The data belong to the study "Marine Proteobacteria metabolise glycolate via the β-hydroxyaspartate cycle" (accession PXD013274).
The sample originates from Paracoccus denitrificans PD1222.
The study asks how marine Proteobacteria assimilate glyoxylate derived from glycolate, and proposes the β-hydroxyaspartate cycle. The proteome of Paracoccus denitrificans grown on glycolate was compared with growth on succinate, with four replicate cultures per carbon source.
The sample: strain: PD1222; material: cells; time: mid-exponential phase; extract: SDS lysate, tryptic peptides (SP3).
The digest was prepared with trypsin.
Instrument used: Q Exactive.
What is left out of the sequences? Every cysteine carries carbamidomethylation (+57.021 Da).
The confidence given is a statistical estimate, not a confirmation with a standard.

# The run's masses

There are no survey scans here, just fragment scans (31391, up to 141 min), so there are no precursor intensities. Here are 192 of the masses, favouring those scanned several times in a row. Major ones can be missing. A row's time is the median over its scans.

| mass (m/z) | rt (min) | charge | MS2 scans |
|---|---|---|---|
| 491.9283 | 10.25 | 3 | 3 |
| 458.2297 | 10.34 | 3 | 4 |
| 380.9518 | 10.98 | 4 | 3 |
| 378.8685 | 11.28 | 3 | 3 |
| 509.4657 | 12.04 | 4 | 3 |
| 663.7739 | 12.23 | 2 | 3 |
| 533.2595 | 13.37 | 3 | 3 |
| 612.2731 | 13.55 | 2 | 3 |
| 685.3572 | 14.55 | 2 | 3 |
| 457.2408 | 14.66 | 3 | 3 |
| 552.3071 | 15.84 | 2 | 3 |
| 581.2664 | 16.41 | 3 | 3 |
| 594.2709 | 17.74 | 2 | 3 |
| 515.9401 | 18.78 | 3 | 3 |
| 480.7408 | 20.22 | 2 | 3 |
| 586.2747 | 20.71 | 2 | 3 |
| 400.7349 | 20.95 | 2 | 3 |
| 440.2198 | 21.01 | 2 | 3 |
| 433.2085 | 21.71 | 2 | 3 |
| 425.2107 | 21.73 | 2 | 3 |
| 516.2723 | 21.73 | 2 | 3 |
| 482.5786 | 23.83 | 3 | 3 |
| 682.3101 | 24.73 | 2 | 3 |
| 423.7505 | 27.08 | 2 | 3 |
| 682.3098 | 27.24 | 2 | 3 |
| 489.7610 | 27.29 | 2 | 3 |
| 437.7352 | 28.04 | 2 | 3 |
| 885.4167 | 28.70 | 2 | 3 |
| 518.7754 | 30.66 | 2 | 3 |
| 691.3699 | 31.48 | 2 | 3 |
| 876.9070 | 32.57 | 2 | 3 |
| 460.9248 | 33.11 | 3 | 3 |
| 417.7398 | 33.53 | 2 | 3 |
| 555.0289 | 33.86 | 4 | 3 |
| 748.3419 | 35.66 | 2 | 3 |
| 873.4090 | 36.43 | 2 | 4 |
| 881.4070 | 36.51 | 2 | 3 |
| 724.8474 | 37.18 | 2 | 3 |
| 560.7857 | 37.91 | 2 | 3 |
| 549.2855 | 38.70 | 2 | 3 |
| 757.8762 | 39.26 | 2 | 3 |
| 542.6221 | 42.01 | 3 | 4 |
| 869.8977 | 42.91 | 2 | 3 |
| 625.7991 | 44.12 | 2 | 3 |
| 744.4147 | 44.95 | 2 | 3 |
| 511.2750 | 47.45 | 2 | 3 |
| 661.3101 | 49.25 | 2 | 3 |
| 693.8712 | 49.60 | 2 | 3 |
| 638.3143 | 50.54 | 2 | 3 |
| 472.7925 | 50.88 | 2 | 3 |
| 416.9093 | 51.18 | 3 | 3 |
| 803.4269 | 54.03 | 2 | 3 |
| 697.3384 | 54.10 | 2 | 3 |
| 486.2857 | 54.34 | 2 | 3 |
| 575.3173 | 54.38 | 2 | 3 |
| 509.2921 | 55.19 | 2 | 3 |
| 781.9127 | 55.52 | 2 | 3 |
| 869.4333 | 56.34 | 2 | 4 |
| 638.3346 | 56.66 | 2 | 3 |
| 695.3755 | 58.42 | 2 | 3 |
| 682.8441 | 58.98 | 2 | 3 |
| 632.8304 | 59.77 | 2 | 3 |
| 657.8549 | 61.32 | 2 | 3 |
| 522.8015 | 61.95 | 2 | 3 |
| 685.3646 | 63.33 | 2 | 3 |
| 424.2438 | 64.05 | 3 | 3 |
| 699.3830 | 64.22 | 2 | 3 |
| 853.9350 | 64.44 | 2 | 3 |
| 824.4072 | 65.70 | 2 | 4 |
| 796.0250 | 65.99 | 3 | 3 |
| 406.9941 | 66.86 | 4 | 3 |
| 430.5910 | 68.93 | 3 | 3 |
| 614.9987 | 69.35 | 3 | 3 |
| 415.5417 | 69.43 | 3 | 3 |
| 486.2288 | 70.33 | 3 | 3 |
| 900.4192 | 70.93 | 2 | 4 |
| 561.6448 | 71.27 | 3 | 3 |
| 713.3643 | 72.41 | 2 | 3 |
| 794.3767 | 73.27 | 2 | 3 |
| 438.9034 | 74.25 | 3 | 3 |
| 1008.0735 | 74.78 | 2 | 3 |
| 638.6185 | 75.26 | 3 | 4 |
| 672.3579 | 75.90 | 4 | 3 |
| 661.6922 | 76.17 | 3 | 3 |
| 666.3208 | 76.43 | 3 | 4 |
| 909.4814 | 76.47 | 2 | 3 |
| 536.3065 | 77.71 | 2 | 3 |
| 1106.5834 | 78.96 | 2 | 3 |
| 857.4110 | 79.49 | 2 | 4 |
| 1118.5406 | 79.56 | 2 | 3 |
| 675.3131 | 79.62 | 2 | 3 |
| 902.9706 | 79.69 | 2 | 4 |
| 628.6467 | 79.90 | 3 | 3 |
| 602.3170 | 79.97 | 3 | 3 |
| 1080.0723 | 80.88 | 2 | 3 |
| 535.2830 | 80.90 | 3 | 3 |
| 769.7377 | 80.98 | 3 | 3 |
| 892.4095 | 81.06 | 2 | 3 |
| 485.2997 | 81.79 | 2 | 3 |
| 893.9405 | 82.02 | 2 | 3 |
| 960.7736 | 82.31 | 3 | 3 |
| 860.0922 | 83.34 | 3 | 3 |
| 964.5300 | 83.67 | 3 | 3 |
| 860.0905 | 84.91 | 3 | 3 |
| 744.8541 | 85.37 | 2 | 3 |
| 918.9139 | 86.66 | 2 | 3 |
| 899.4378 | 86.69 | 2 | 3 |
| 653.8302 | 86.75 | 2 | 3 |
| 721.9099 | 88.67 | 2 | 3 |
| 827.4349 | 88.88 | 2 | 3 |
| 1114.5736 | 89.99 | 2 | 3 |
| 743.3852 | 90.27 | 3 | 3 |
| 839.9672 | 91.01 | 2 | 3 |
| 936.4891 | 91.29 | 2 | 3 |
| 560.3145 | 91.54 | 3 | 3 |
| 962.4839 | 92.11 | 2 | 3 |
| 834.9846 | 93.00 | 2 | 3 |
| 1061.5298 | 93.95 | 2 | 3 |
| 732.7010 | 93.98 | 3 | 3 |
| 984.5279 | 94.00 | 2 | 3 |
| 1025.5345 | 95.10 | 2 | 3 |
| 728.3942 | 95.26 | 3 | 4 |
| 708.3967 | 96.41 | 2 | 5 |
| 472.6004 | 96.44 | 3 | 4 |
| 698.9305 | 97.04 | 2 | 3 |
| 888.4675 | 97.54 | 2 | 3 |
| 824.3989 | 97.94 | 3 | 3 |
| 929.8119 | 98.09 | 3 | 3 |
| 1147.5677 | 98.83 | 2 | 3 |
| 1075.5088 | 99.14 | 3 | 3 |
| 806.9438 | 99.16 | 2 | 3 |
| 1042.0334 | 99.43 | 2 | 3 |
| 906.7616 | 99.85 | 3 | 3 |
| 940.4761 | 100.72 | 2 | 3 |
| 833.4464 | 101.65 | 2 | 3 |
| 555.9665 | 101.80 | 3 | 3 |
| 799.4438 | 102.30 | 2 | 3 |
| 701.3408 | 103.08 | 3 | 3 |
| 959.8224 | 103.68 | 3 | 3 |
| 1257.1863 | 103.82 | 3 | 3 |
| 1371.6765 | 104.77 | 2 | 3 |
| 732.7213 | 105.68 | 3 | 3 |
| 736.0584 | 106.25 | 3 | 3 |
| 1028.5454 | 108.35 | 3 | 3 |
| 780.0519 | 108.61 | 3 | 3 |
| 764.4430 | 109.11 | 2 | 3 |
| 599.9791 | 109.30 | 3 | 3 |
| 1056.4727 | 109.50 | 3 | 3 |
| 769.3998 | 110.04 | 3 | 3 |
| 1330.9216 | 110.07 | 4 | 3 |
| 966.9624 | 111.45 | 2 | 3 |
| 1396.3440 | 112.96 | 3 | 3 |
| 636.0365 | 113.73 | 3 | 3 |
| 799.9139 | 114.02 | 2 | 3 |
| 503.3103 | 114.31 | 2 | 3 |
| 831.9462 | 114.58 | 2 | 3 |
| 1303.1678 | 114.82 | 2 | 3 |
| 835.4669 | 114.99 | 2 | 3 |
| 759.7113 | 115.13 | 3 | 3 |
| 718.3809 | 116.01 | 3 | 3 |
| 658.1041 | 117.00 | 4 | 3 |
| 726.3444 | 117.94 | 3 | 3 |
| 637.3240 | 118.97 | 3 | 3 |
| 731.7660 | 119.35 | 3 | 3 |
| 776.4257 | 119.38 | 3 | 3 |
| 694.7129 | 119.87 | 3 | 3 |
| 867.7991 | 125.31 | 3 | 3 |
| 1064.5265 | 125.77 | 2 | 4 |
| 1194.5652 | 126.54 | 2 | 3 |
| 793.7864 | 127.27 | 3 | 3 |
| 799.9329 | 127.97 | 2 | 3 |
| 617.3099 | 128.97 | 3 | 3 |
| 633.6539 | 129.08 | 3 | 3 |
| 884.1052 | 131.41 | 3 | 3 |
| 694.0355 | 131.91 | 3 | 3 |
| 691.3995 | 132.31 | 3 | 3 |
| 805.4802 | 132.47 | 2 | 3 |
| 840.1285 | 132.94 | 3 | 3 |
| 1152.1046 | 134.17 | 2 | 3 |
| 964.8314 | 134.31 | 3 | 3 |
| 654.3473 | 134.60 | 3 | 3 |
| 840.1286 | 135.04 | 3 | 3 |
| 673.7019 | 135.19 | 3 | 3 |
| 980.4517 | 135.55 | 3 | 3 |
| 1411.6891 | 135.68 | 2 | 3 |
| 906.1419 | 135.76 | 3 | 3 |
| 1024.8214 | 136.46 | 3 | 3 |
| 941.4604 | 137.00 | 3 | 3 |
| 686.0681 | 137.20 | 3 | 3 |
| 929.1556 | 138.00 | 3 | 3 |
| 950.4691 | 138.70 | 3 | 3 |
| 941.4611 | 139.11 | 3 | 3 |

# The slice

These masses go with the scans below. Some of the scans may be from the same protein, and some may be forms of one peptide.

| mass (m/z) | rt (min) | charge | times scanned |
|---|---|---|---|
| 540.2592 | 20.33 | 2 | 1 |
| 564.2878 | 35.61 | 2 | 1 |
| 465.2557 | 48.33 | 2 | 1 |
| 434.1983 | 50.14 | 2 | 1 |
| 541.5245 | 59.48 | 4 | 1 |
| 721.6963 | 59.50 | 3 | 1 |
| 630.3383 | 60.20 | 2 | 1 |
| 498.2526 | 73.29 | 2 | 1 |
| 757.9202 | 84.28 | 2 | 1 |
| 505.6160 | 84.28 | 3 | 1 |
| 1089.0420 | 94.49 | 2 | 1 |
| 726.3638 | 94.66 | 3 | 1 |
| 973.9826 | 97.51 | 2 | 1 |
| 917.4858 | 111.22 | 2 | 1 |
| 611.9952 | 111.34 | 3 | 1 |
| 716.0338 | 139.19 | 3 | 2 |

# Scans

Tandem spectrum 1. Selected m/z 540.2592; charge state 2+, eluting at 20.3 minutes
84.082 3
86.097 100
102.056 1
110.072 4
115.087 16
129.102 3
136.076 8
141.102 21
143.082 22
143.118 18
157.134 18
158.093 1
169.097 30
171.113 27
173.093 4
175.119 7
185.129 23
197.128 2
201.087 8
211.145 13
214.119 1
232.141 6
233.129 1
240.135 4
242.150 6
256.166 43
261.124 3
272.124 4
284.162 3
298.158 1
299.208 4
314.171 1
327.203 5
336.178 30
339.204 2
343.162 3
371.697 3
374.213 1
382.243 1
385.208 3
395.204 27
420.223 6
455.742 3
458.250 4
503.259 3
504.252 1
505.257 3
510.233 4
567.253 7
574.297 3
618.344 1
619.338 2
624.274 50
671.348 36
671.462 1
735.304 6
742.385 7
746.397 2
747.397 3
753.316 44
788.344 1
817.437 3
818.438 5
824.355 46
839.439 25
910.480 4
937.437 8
Ion assignments: 86.097 L/I immonium; 102.056 E immonium; 115.087 a2+; 136.076 Y immonium; 143.082 b2+; 157.134 int. AL-CO; 158.093 y1-NH3+; 173.093 int. AE-CO; 175.119 y1+; 185.129 int. AL; 201.087 int. AE; 232.141 y2+; 256.166 b3+; 299.208 a4+; 314.171 int. LAE; 327.203 b4+; 385.208 int. ALAE; 395.204 y3+; 510.233 y4+; 567.253 y5+; 624.274 y6+; 735.304 y7-H2O+; 753.316 y7+; 824.355 y8+; 937.437 y9+
Interpretation: AALAEGGDYGR
Match confidence: 99%
Source protein: Arginine--tRNA ligase (argS, A1B373)

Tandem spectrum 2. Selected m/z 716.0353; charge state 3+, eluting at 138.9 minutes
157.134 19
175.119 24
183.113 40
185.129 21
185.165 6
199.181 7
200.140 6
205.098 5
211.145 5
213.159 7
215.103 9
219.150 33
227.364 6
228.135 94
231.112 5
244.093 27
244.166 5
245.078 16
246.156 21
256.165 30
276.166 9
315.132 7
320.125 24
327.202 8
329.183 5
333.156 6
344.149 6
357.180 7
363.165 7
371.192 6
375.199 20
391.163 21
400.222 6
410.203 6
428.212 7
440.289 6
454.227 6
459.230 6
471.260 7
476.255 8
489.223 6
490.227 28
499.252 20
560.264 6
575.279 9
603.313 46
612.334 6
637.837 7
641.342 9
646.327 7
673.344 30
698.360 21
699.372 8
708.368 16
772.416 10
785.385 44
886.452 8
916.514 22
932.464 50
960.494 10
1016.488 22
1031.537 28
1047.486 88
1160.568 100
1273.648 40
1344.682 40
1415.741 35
Ion assignments: 157.134 int. AL-CO; 175.119 y1+; 185.129 int. AL; 200.140 a3+; 205.098 int. FG; 228.135 b3+; 244.093 int. GDA; 256.165 int. ALA; 276.166 y2+; 320.125 int. FGD; 327.202 int. ALAA; 371.192 int. DALA; 375.199 b4+; 391.163 int. FGDA; 641.342 y5+; 698.360 y6+; 699.372 y13-H2O++; 708.368 y13++; 785.385 y7+; 886.452 b18++; 932.464 y8+; 1047.486 y9+; 1160.568 y10+; 1273.648 y11+; 1344.682 y12+; 1415.741 y13+
Interpretation: GAVFGDALAALLDFSGHEVTR
Match confidence: 99%
Source protein: Arginine--tRNA ligase (argS, A1B373)
Probable second peptide in the scan: GHFFAIVDEVDSILIDEAR, charge 3, m/z 716.03; its peaks: 246.156 y2+; 489.223 b4+; 490.227 y4+; 560.264 b5+; 603.313 y5+; 673.344 b6+; 772.416 b7+; 916.514 y8+; 1016.488 b9+; 1031.537 y9+

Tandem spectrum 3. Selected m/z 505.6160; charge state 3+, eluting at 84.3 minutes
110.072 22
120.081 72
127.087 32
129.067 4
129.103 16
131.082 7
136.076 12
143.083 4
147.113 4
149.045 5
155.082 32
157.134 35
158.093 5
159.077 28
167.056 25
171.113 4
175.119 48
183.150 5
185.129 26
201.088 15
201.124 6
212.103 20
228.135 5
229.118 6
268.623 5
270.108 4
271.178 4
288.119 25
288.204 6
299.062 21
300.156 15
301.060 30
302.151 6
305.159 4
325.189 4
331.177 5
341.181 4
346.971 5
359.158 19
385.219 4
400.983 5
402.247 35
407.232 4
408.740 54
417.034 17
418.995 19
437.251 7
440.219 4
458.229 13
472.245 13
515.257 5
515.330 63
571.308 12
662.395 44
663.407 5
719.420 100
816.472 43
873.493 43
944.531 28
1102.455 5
Ion assignments: 120.081 F immonium; 127.087 int. GP-CO; 129.067 int. AG; 131.082 int. AS-CO; 155.082 int. GP; 157.134 a2+; 158.093 y1-NH3+; 159.077 int. AS; 171.113 int. VA; 175.119 y1+; 185.129 b2+; 201.088 int. AE; 201.124 int. EV-CO; 212.103 int. GPG; 228.135 int. LN; 229.118 int. EV; 270.108 int. SAE-H2O; 271.178 y2-NH3+; 288.119 int. SAE; 288.204 y2+; 300.156 int. AEV; 302.151 int. PGF; 325.189 b4-H2O+; 359.158 int. ASAE; 385.219 y3-NH3+; 402.247 y3+; 408.740 y7++; 437.251 y8++; 472.245 b5+; 515.330 y4+; 571.308 b6+; 662.395 y5+; 719.420 y6+; 816.472 y7+; 873.493 y8+; 944.531 y9+
Interpretation: IASAEVAGPGFLNLR
Match confidence: 98%
Source protein: Arginine--tRNA ligase (argS, A1B373)

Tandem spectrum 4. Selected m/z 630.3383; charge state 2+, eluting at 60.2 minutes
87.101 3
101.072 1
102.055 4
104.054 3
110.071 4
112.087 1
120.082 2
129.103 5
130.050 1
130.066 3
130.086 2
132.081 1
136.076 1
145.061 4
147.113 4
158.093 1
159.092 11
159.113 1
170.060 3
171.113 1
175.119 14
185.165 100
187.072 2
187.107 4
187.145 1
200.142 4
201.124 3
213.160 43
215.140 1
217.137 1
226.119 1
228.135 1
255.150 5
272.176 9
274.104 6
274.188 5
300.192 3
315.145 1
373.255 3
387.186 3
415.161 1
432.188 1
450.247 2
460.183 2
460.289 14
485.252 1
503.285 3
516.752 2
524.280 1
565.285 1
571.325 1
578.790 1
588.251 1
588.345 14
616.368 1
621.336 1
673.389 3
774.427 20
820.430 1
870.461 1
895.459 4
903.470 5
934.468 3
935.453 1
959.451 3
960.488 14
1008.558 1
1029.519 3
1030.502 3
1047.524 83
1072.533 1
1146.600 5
Ion assignments: 101.072 Q immonium; 102.055 E immonium; 112.087 R-NH3 immonium; 145.061 int. SG; 158.093 y1-NH3+; 159.092 W immonium; 159.113 int. VS-CO; 175.119 y1+; 185.165 a2+; 187.072 int. GE; 187.107 int. VS; 213.160 b2+; 274.104 int. SGE; 274.188 y2+; 300.192 b3+; 315.145 int. WQ; 373.255 y3+; 460.183 int. SGEW; 460.289 y4+; 565.285 y10-NH3++; 571.325 y5-NH3+; 588.345 y5+; 621.336 precursor-H2O++; 774.427 y6+; 903.470 y7+; 960.488 y8+; 1029.519 y9-H2O+; 1030.502 y9-NH3+; 1047.524 y9+; 1146.600 y10+
Interpretation: LVSGEWQSVVR
Match confidence: 99%
Source protein: Arginine--tRNA ligase (argS, A1B373)
Probable second peptide in the scan: IVLNM(+15.99)GIGEAVK, charge 2, m/z 630.35; its peaks: 147.113 y1+; 503.285 y5+; 616.368 y6+; 673.389 y7+; 820.430 y8+; 934.468 y9+

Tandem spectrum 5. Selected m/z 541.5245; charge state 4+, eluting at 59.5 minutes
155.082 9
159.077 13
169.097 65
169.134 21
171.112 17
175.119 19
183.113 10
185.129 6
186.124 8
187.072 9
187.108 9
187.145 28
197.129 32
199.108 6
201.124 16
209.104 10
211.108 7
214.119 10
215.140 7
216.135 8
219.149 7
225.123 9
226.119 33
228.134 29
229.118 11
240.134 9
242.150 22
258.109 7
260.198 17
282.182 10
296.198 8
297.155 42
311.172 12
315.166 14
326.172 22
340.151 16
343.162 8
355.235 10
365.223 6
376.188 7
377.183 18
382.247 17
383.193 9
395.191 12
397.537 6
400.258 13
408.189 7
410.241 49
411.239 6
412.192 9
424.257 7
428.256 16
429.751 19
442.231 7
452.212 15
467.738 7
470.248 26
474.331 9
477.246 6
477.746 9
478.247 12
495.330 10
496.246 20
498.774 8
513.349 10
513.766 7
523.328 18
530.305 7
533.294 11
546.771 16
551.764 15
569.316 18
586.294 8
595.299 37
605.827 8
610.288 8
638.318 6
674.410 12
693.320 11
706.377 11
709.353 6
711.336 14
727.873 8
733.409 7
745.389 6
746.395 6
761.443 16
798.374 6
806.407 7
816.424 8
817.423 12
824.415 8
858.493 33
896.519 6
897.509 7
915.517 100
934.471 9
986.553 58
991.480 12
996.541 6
Ion assignments: 175.119 y1+; 211.108 b2-NH3+; 228.134 b2+; 467.738 y8++; 470.248 y4+; 496.246 y9++; 546.771 y10++; 569.316 y5+; 586.294 b5-NH3+; 595.299 y11++; 706.377 y6+; 934.471 y8+
Interpretation: INVEFVSANPTGPMHVGHTR
Match confidence: 90%
Source protein: Arginine--tRNA ligase (argS, A1B373)

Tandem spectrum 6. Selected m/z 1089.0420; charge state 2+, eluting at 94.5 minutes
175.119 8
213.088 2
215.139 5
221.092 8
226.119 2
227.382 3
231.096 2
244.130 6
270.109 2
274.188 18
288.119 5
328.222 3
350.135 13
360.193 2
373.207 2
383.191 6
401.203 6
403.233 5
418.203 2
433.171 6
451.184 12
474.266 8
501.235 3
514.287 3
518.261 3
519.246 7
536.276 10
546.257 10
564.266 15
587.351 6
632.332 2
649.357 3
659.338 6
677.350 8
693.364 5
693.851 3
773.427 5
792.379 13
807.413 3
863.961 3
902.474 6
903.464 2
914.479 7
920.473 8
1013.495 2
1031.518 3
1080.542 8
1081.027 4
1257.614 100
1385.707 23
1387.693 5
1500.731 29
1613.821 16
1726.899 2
Ion assignments: 175.119 y1+; 213.088 int. ET-H2O; 215.139 int. TL; 221.092 b2+; 231.096 int. ET; 244.130 int. DK; 270.109 int. GET-H2O; 274.188 y2+; 288.119 int. GET; 328.222 int. TLL; 350.135 b3+; 401.203 int. GETL; 403.233 y3+; 433.171 b4-H2O+; 451.184 b4+; 474.266 y4+; 536.276 a5+; 546.257 b5-H2O+; 564.266 b5+; 587.351 y5+; 649.357 a6+; 659.338 b6-H2O+; 677.350 b6+; 693.364 y11++; 773.427 y6+; 792.379 b7+; 807.413 y13++; 863.961 y14++; 902.474 y7+; 914.479 y15++; 920.473 b8+; 1031.518 y8+; 1257.614 y10+; 1385.707 y11+; 1500.731 y12+; 1613.821 y13+; 1726.899 y14+
Interpretation: YGETLLDKPEEEWLAEVR
Match confidence: 99%
Source protein: Arginine--tRNA ligase (argS, A1B373)

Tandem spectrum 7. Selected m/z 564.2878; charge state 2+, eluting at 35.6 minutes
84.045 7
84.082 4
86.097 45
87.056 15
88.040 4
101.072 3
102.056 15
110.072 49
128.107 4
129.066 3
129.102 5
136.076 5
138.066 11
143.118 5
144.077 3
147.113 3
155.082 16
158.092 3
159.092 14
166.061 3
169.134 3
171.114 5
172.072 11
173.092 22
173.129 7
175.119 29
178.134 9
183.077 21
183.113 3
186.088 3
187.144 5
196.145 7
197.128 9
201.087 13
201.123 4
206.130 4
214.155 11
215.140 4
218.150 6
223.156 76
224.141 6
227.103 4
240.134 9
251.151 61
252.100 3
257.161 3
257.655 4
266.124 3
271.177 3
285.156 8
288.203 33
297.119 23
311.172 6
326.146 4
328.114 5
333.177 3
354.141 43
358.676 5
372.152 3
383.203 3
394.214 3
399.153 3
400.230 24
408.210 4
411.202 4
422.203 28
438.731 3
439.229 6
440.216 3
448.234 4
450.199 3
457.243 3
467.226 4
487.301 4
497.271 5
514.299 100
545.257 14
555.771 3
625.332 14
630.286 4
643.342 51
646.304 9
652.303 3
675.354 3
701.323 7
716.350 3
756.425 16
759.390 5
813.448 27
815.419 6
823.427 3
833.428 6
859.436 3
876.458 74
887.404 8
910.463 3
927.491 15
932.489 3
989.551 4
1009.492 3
Ion assignments: 84.045 E-H2O immonium; 86.097 L/I immonium; 87.056 N immonium; 102.056 a1+; 143.118 int. GL-CO; 144.077 int. NG-CO; 158.092 y1-NH3+; 171.114 int. GL; 172.072 int. NG; 173.092 a2+; 175.119 y1+; 183.077 b2-H2O+; 186.088 int. AN; 201.087 b2+; 227.103 int. EP; 271.177 y2-NH3+; 285.156 int. NGL; 288.203 y2+; 297.119 b3-H2O+; 354.141 b4-H2O+; 372.152 b4+; 467.226 b5-H2O+; 497.271 y4-NH3+; 514.299 y4+; 555.771 precursor-NH3++; 625.332 y5-H2O+; 643.342 y5+; 756.425 y6+; 813.448 y7+; 910.463 y8-NH3+; 927.491 y8+
Interpretation: EANGLEPEIR
Match confidence: 99%
Source protein: Arginine--tRNA ligase (argS, A1B373)
Probable second peptide in the scan: VPGGHVGAGTVLTPDDAK, charge 3, m/z 564.30; its peaks: 147.113 y1+; 197.128 b2+; 218.150 y2+; 311.172 b4+; 333.177 y3+; 448.234 b5+; 545.257 y5+; 646.304 y6+; 675.354 b8+; 759.390 y7+; 833.428 b10+

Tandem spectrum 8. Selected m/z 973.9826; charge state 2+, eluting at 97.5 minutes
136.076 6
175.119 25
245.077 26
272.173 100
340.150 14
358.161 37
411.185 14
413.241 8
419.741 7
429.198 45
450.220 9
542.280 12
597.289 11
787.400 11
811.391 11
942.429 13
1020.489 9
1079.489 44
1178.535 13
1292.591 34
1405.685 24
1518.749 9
Ion assignments: 245.077 b2+; 340.150 b3-H2O+; 358.161 b3+; 411.185 b4-H2O+; 413.241 int. DLAL; 429.198 b4+; 450.220 y4+; 542.280 b5+; 597.289 y5+; 811.391 y7+; 942.429 y8+; 1079.489 y9+; 1178.535 y10+; 1292.591 y11+; 1405.685 y12+; 1518.749 y13+
Interpretation: EDLALLNVHMDVFSSEK
Match confidence: 99%
Source protein: Arginine--tRNA ligase (argS, A1B373)

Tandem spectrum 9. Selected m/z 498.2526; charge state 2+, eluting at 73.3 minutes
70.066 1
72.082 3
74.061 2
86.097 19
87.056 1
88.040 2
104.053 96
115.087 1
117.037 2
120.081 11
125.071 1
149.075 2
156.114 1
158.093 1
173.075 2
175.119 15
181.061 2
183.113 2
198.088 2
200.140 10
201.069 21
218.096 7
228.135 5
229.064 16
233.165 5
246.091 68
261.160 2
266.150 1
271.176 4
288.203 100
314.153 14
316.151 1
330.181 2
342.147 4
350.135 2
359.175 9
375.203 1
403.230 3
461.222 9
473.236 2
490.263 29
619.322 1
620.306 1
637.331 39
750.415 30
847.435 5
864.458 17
Ion assignments: 86.097 L/I immonium; 87.056 N immonium; 88.040 D immonium; 104.053 M immonium; 120.081 F immonium; 158.093 y1-NH3+; 175.119 y1+; 200.140 int. NL-CO; 218.096 a2+; 228.135 int. NL; 229.064 b2-NH3+; 233.165 int. LF-CO; 246.091 b2+; 261.160 int. LF; 271.176 y2-NH3+; 288.203 y2+; 316.151 int. SDI; 342.147 b3-NH3+; 350.135 int. FSD; 359.175 b3+; 375.203 int. NLF; 403.230 y3+; 473.236 y4-NH3+; 490.263 y4+; 619.322 y5-H2O+; 620.306 y5-NH3+; 637.331 y5+; 750.415 y6+; 847.435 y7-NH3+; 864.458 y7+
Interpretation: MNLFSDIR
Match confidence: 99%
Source protein: Arginine--tRNA ligase (argS, A1B373)

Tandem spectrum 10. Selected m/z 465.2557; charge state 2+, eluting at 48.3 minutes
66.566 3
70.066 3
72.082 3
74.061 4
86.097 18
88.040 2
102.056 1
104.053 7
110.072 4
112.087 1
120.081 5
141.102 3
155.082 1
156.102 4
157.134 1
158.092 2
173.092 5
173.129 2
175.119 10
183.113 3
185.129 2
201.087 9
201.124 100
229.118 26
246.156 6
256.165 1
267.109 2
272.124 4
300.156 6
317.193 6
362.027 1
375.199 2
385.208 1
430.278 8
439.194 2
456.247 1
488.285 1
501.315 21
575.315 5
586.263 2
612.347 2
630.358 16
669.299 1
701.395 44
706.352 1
Ion assignments: 86.097 L/I immonium; 88.040 a1+; 102.056 E immonium; 112.087 R-NH3 immonium; 157.134 int. IA-CO; 158.092 y1-NH3+; 173.092 int. AE-CO; 175.119 y1+; 185.129 int. IA; 201.087 int. AE; 201.124 a2+; 229.118 b2+; 246.156 y2+; 256.165 int. ALA; 272.124 int. AEA; 300.156 b3+; 317.193 y3+; 385.208 int. IAEA; 430.278 y4+; 456.247 precursor-H2O++; 501.315 y5+; 612.347 y6-H2O+; 630.358 y6+; 701.395 y7+
Interpretation: DIAEALAAR
Match confidence: 99%
Source protein: Arginine--tRNA ligase (argS, A1B373)

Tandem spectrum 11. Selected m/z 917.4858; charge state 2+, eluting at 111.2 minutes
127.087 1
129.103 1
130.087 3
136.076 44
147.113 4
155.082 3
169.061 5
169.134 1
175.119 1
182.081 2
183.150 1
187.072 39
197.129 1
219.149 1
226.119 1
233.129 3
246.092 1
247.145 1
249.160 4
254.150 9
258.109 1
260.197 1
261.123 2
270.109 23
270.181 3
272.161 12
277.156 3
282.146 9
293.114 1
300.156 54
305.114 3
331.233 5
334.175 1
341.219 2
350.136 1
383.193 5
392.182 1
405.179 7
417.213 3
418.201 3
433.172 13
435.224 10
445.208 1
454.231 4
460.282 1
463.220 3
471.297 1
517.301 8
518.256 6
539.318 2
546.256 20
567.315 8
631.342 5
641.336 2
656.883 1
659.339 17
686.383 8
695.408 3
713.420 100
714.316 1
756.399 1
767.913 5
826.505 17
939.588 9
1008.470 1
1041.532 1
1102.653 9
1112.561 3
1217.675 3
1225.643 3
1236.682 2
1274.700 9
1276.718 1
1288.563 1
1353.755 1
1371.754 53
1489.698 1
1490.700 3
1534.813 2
Ion assignments: 127.087 int. PG-CO; 129.103 y1-H2O+; 130.087 y1-NH3+; 136.076 Y immonium; 147.113 y1+; 155.082 int. PG; 169.061 b2-H2O+; 169.134 int. PV-CO; 187.072 b2+; 197.129 int. PV; 233.129 int. YP-CO; 249.160 int. LY-CO; 254.150 int. PVG; 258.109 int. GEA; 260.197 y2+; 261.123 int. YP; 270.109 int. PGD; 272.161 a3+; 277.156 int. LY; 282.146 b3-H2O+; 300.156 b3+; 331.233 y3+; 334.175 int. GLY; 383.193 int. PVGE; 392.182 int. DYL; 433.172 int. YPGD; 435.224 a4+; 445.208 b4-H2O+; 454.231 int. PVGEA; 460.282 y4+; 463.220 b4+; 517.301 y5+; 546.256 int. PGDYL; 567.315 int. PVGEAL; 659.339 int. PGDYLI; 686.383 y13++; 695.408 y7-H2O+; 713.420 y7+; 714.316 b7-H2O+; 767.913 y14++; 826.505 y8+; 939.588 y9+; 1008.470 b9+; 1102.653 y10+; 1217.675 y11+; 1274.700 y12+; 1353.755 y13-H2O+; 1371.754 y13+; 1534.813 y14+
Interpretation: EGLYPGDYLIPVGEALK
Match confidence: 99%
Source protein: Arginine--tRNA ligase (argS, A1B373)

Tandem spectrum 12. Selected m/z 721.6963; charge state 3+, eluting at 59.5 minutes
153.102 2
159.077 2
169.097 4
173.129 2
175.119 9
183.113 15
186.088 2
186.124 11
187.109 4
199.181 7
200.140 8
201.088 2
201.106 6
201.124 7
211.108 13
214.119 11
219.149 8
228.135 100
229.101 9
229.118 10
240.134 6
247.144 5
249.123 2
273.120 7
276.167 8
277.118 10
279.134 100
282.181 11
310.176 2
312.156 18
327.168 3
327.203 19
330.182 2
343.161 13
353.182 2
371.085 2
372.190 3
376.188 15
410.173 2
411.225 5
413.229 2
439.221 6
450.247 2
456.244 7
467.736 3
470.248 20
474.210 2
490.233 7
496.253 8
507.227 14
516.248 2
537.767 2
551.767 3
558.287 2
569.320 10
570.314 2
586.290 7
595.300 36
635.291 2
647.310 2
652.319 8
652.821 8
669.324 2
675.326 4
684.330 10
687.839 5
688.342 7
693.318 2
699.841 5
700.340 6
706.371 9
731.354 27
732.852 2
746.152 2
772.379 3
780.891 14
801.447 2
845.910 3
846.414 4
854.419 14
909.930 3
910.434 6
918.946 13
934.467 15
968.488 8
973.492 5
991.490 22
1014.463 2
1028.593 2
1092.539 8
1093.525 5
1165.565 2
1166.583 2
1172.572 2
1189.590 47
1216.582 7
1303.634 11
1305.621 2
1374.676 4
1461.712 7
The same neutral mass as scan 5, at another charge and at about the same time. The peaks in common include scan 5's y1+, y4+, y5+, y6+, y8+, y8++, y9++ and y11++.
Ion assignments: 159.077 int. SA; 169.097 int. VS-H2O; 175.119 y1+; 186.088 int. AN; 186.124 int. NV-CO; 187.109 int. VS; 200.140 a2+; 201.106 int. PM-CO; 201.124 int. VE-CO; 211.108 b2-NH3+; 214.119 int. NV; 219.149 int. FV-CO; 228.135 b2+; 229.101 int. PM; 229.118 int. VE; 247.144 int. FV; 249.123 int. EF-CO; 273.120 int. SAN; 276.167 y2+; 277.118 int. EF; 310.176 b3-NH3+; 327.203 b3+; 343.161 int. NVE; 353.182 int. PTGP; 372.190 int. VSAN; 376.188 int. VEF; 413.229 y3+; 439.221 b4-NH3+; 456.244 b4+; 467.736 y8++; 470.248 y4+; 490.233 int. NVEF; 496.253 y9++; 537.767 y10-H2O++; 569.320 y5+; 586.290 b5-NH3+; 595.300 y11++; 652.319 y12++; 652.821 y12++ iso1; 687.839 y13++; 688.342 y13++ iso1; 706.371 y6+; 731.354 y14++; 780.891 y15++; 845.910 y16-NH3++; 846.414 y16-NH3++ iso1; 854.419 y16++; 910.434 y17-NH3++; 918.946 y17++; 934.467 y8+; 968.488 y18++; 991.490 y9+; 1092.539 y10+; 1189.590 y11+; 1303.634 y12+; 1374.676 y13+; 1461.712 y14+
Interpretation: INVEFVSANPTGPMHVGHTR
Match confidence: 99%
Source protein: Arginine--tRNA ligase (argS, A1B373)

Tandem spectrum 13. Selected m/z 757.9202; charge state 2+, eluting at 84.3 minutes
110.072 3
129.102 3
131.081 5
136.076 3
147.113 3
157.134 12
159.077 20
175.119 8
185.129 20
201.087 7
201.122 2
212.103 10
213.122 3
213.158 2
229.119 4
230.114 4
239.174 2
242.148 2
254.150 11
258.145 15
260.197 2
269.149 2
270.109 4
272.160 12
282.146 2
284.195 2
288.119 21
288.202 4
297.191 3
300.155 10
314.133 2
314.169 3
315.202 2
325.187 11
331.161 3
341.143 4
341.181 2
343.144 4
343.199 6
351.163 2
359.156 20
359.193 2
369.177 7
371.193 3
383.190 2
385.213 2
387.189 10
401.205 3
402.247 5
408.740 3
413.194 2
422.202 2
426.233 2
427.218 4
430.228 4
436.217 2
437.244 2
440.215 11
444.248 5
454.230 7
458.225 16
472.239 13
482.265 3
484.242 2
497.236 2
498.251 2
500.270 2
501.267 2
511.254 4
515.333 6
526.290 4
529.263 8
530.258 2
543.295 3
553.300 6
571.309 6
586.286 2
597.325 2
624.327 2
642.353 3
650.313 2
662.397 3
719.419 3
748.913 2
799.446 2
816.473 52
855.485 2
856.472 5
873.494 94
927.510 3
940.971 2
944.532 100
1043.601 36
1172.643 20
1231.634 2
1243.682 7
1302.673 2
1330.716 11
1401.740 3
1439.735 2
The same neutral mass as scan 3, at another charge and at about the same time. Shared peaks include scan 3's y3+, y4+, y5+, y6+, y7+, y7++, y8+ and y9+.
Ion assignments: 131.081 int. AS-CO; 157.134 a2+; 159.077 int. AS; 175.119 y1+; 185.129 b2+; 201.087 int. AE; 201.122 int. EV-CO; 212.103 int. GPG; 229.119 int. EV; 230.114 int. ASA; 254.150 b3-H2O+; 270.109 int. SAE-H2O; 272.160 b3+; 282.146 int. AEV-H2O; 288.119 int. SAE; 288.202 y2+; 300.155 int. AEV; 315.202 a4+; 325.187 b4-H2O+; 343.199 b4+; 359.156 int. ASAE; 371.193 int. AEVA; 387.189 int. SAEV; 402.247 y3+; 408.740 y7++; 444.248 a5+; 454.230 b5-H2O+; 472.239 b5+; 515.333 y4+; 553.300 b6-H2O+; 571.309 b6+; 624.327 b7-H2O+; 642.353 b7+; 662.397 y5+; 719.419 y6+; 748.913 precursor-H2O++; 799.446 y7-NH3+; 816.473 y7+; 856.472 y8-NH3+; 873.494 y8+; 927.510 y9-NH3+; 944.532 y9+; 1043.601 y10+; 1172.643 y11+; 1243.682 y12+; 1330.716 y13+; 1401.740 y14+
Interpretation: IASAEVAGPGFLNLR
Match confidence: 99%
Source protein: Arginine--tRNA ligase (argS, A1B373)

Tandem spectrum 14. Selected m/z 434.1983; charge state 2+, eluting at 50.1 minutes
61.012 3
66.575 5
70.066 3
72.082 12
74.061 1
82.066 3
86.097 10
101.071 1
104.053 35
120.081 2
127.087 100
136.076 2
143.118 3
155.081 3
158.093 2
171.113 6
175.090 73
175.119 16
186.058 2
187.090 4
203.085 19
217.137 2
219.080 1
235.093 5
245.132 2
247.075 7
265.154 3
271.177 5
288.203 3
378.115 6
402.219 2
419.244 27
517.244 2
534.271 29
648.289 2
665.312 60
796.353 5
Ion assignments: 86.097 L/I immonium; 104.053 M immonium; 158.093 y1-NH3+; 175.090 a2+; 175.119 y1+; 203.085 b2+; 217.137 int. MI-CO; 219.080 int. MD-CO; 245.132 int. MI; 247.075 int. MD; 271.177 y2-NH3+; 288.203 y2+; 378.115 int. MMD; 402.219 y3-NH3+; 419.244 y3+; 517.244 y4-NH3+; 534.271 y4+; 648.289 y5-NH3+; 665.312 y5+; 796.353 y6+
Interpretation: AMMDMIR
Match confidence: 99%
Source protein: Arginine--tRNA ligase (argS, A1B373)

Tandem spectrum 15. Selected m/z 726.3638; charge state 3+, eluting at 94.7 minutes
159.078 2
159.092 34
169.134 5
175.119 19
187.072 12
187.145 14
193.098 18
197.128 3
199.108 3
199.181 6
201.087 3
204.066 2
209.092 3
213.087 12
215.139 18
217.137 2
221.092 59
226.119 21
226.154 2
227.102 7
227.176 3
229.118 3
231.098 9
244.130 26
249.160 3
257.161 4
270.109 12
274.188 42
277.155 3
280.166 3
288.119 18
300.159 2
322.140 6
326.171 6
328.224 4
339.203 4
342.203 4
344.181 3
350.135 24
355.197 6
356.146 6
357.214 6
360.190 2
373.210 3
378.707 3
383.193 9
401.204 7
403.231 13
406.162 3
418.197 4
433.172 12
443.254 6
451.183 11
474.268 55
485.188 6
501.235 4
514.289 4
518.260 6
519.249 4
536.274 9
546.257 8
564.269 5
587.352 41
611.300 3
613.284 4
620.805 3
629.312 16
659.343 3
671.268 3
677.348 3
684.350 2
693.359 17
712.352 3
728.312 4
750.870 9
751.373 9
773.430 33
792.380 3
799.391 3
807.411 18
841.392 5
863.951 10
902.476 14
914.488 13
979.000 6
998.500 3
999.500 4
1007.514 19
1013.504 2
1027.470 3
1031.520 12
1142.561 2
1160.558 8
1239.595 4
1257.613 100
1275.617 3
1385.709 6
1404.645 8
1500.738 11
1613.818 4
Same neutral mass as scan 6, at another charge and at about the same time. The peaks in common include that scan's y10+, y11+, y11++, y12+, y13+, y13++, y14++ and y15++.
Ion assignments: 159.078 int. GE-CO; 159.092 W immonium; 175.119 y1+; 187.072 int. GE; 187.145 int. TL-CO; 193.098 a2+; 197.128 int. TL-H2O; 199.108 int. PE-CO; 199.181 int. LL-CO; 201.087 int. AE; 209.092 int. PE-H2O; 213.087 int. ET-H2O; 215.139 int. TL; 221.092 b2+; 226.154 int. KP; 227.102 int. PE; 227.176 int. LL; 229.118 int. LD; 231.098 int. ET; 244.130 int. DK; 257.161 y2-NH3+; 270.109 int. GET-H2O; 274.188 y2+; 288.119 int. GET; 300.159 int. AEV; 322.140 a3+; 326.171 int. ETL-H2O; 328.224 int. TLL; 342.203 int. LLD; 344.181 int. ETL; 350.135 b3+; 355.197 int. KPE; 356.146 int. PEE; 357.214 int. LDK; 378.707 y6-NH3++; 401.204 int. GETL; 403.231 y3+; 433.172 b4-H2O+; 443.254 int. TLLD; 451.183 b4+; 474.268 y4+; 485.188 int. PEEE; 536.274 a5+; 546.257 b5-H2O+; 564.269 b5+; 587.352 y5+; 629.312 y10++; 659.343 b6-H2O+; 671.268 int. PEEEW; 677.348 b6+; 684.350 y11-H2O++; 693.359 y11++; 750.870 y12++; 751.373 y12++ iso1; 773.430 y6+; 792.380 b7+; 807.411 y13++; 863.951 y14++; 902.476 y7+; 914.488 y15++; 979.000 y16++; 998.500 y17-H2O++; 1007.514 y17++; 1013.504 y8-H2O+; 1031.520 y8+; 1142.561 y9-H2O+; 1160.558 y9+; 1239.595 y10-H2O+; 1257.613 y10+; 1275.617 b11+; 1385.709 y11+; 1404.645 b12+; 1500.738 y12+; 1613.818 y13+
Interpretation: YGETLLDKPEEEWLAEVR
Match confidence: 99%
Source protein: Arginine--tRNA ligase (argS, A1B373)

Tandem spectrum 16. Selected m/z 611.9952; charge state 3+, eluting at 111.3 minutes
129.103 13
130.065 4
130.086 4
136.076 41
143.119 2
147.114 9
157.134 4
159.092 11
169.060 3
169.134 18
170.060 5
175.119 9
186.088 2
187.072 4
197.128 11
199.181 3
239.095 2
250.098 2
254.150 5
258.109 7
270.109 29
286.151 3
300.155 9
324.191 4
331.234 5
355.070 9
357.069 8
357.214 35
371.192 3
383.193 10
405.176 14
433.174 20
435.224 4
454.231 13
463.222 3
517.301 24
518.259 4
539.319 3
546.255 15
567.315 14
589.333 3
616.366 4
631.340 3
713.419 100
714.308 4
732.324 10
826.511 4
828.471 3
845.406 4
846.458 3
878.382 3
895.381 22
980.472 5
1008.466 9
The same neutral mass as scan 11, at another charge and at about the same time. The peaks in common include that scan's b3+, b4+, b9+, y1+, y3+, y5+, y7+ and y8+.
Ion assignments: 129.103 y1-H2O+; 130.086 y1-NH3+; 136.076 Y immonium; 147.114 y1+; 169.060 b2-H2O+; 169.134 int. PV-CO; 187.072 b2+; 197.128 int. PV; 254.150 int. PVG; 258.109 int. GEA; 270.109 int. PGD; 300.155 b3+; 331.234 y3+; 357.214 y7++; 371.192 int. GEAL; 383.193 int. PVGE; 433.174 int. YPGD; 435.224 a4+; 454.231 int. PVGEA; 463.222 b4+; 517.301 y5+; 546.255 int. PGDYL; 567.315 int. PVGEAL; 616.366 y6+; 713.419 y7+; 714.308 b7-H2O+; 732.324 b7+; 826.511 y8+; 895.381 b8+; 980.472 a9+; 1008.466 b9+
Interpretation: EGLYPGDYLIPVGEALK
Match confidence: 99%
Source protein: Arginine--tRNA ligase (argS, A1B373)

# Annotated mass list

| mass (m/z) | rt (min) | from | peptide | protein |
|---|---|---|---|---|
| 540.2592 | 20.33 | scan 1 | AALAEGGDYGR | argS |
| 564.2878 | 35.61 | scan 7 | EANGLEPEIR | argS |
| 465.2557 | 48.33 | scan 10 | DIAEALAAR | argS |
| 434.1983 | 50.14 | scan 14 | AMMDMIR | argS |
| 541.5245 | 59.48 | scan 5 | INVEFVSANPTGPMHVGHTR | argS |
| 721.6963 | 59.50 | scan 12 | INVEFVSANPTGPMHVGHTR | argS |
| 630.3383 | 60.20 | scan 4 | LVSGEWQSVVR | argS |
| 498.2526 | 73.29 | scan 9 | MNLFSDIR | argS |
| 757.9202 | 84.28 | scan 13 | IASAEVAGPGFLNLR | argS |
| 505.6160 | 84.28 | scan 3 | IASAEVAGPGFLNLR | argS |
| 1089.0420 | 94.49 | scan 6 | YGETLLDKPEEEWLAEVR | argS |
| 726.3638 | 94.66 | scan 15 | YGETLLDKPEEEWLAEVR | argS |
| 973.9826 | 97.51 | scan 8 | EDLALLNVHMDVFSSEK | argS |
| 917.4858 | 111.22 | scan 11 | EGLYPGDYLIPVGEALK | argS |
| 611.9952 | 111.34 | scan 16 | EGLYPGDYLIPVGEALK | argS |
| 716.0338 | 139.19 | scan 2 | GAVFGDALAALLDFSGHEVTR | argS |

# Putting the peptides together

- Scans 1, 2, 3, 4, 5, 6, 7, 8, 9, 10, 11, 12, 13, 14, 15 and 16: 12 peptides of Arginine--tRNA ligase (argS, A1B373). These scans cover residues 1-8, 64-72, 79-115, 124-164, 188-214, 217-234 and 240-263 of its 581 residues.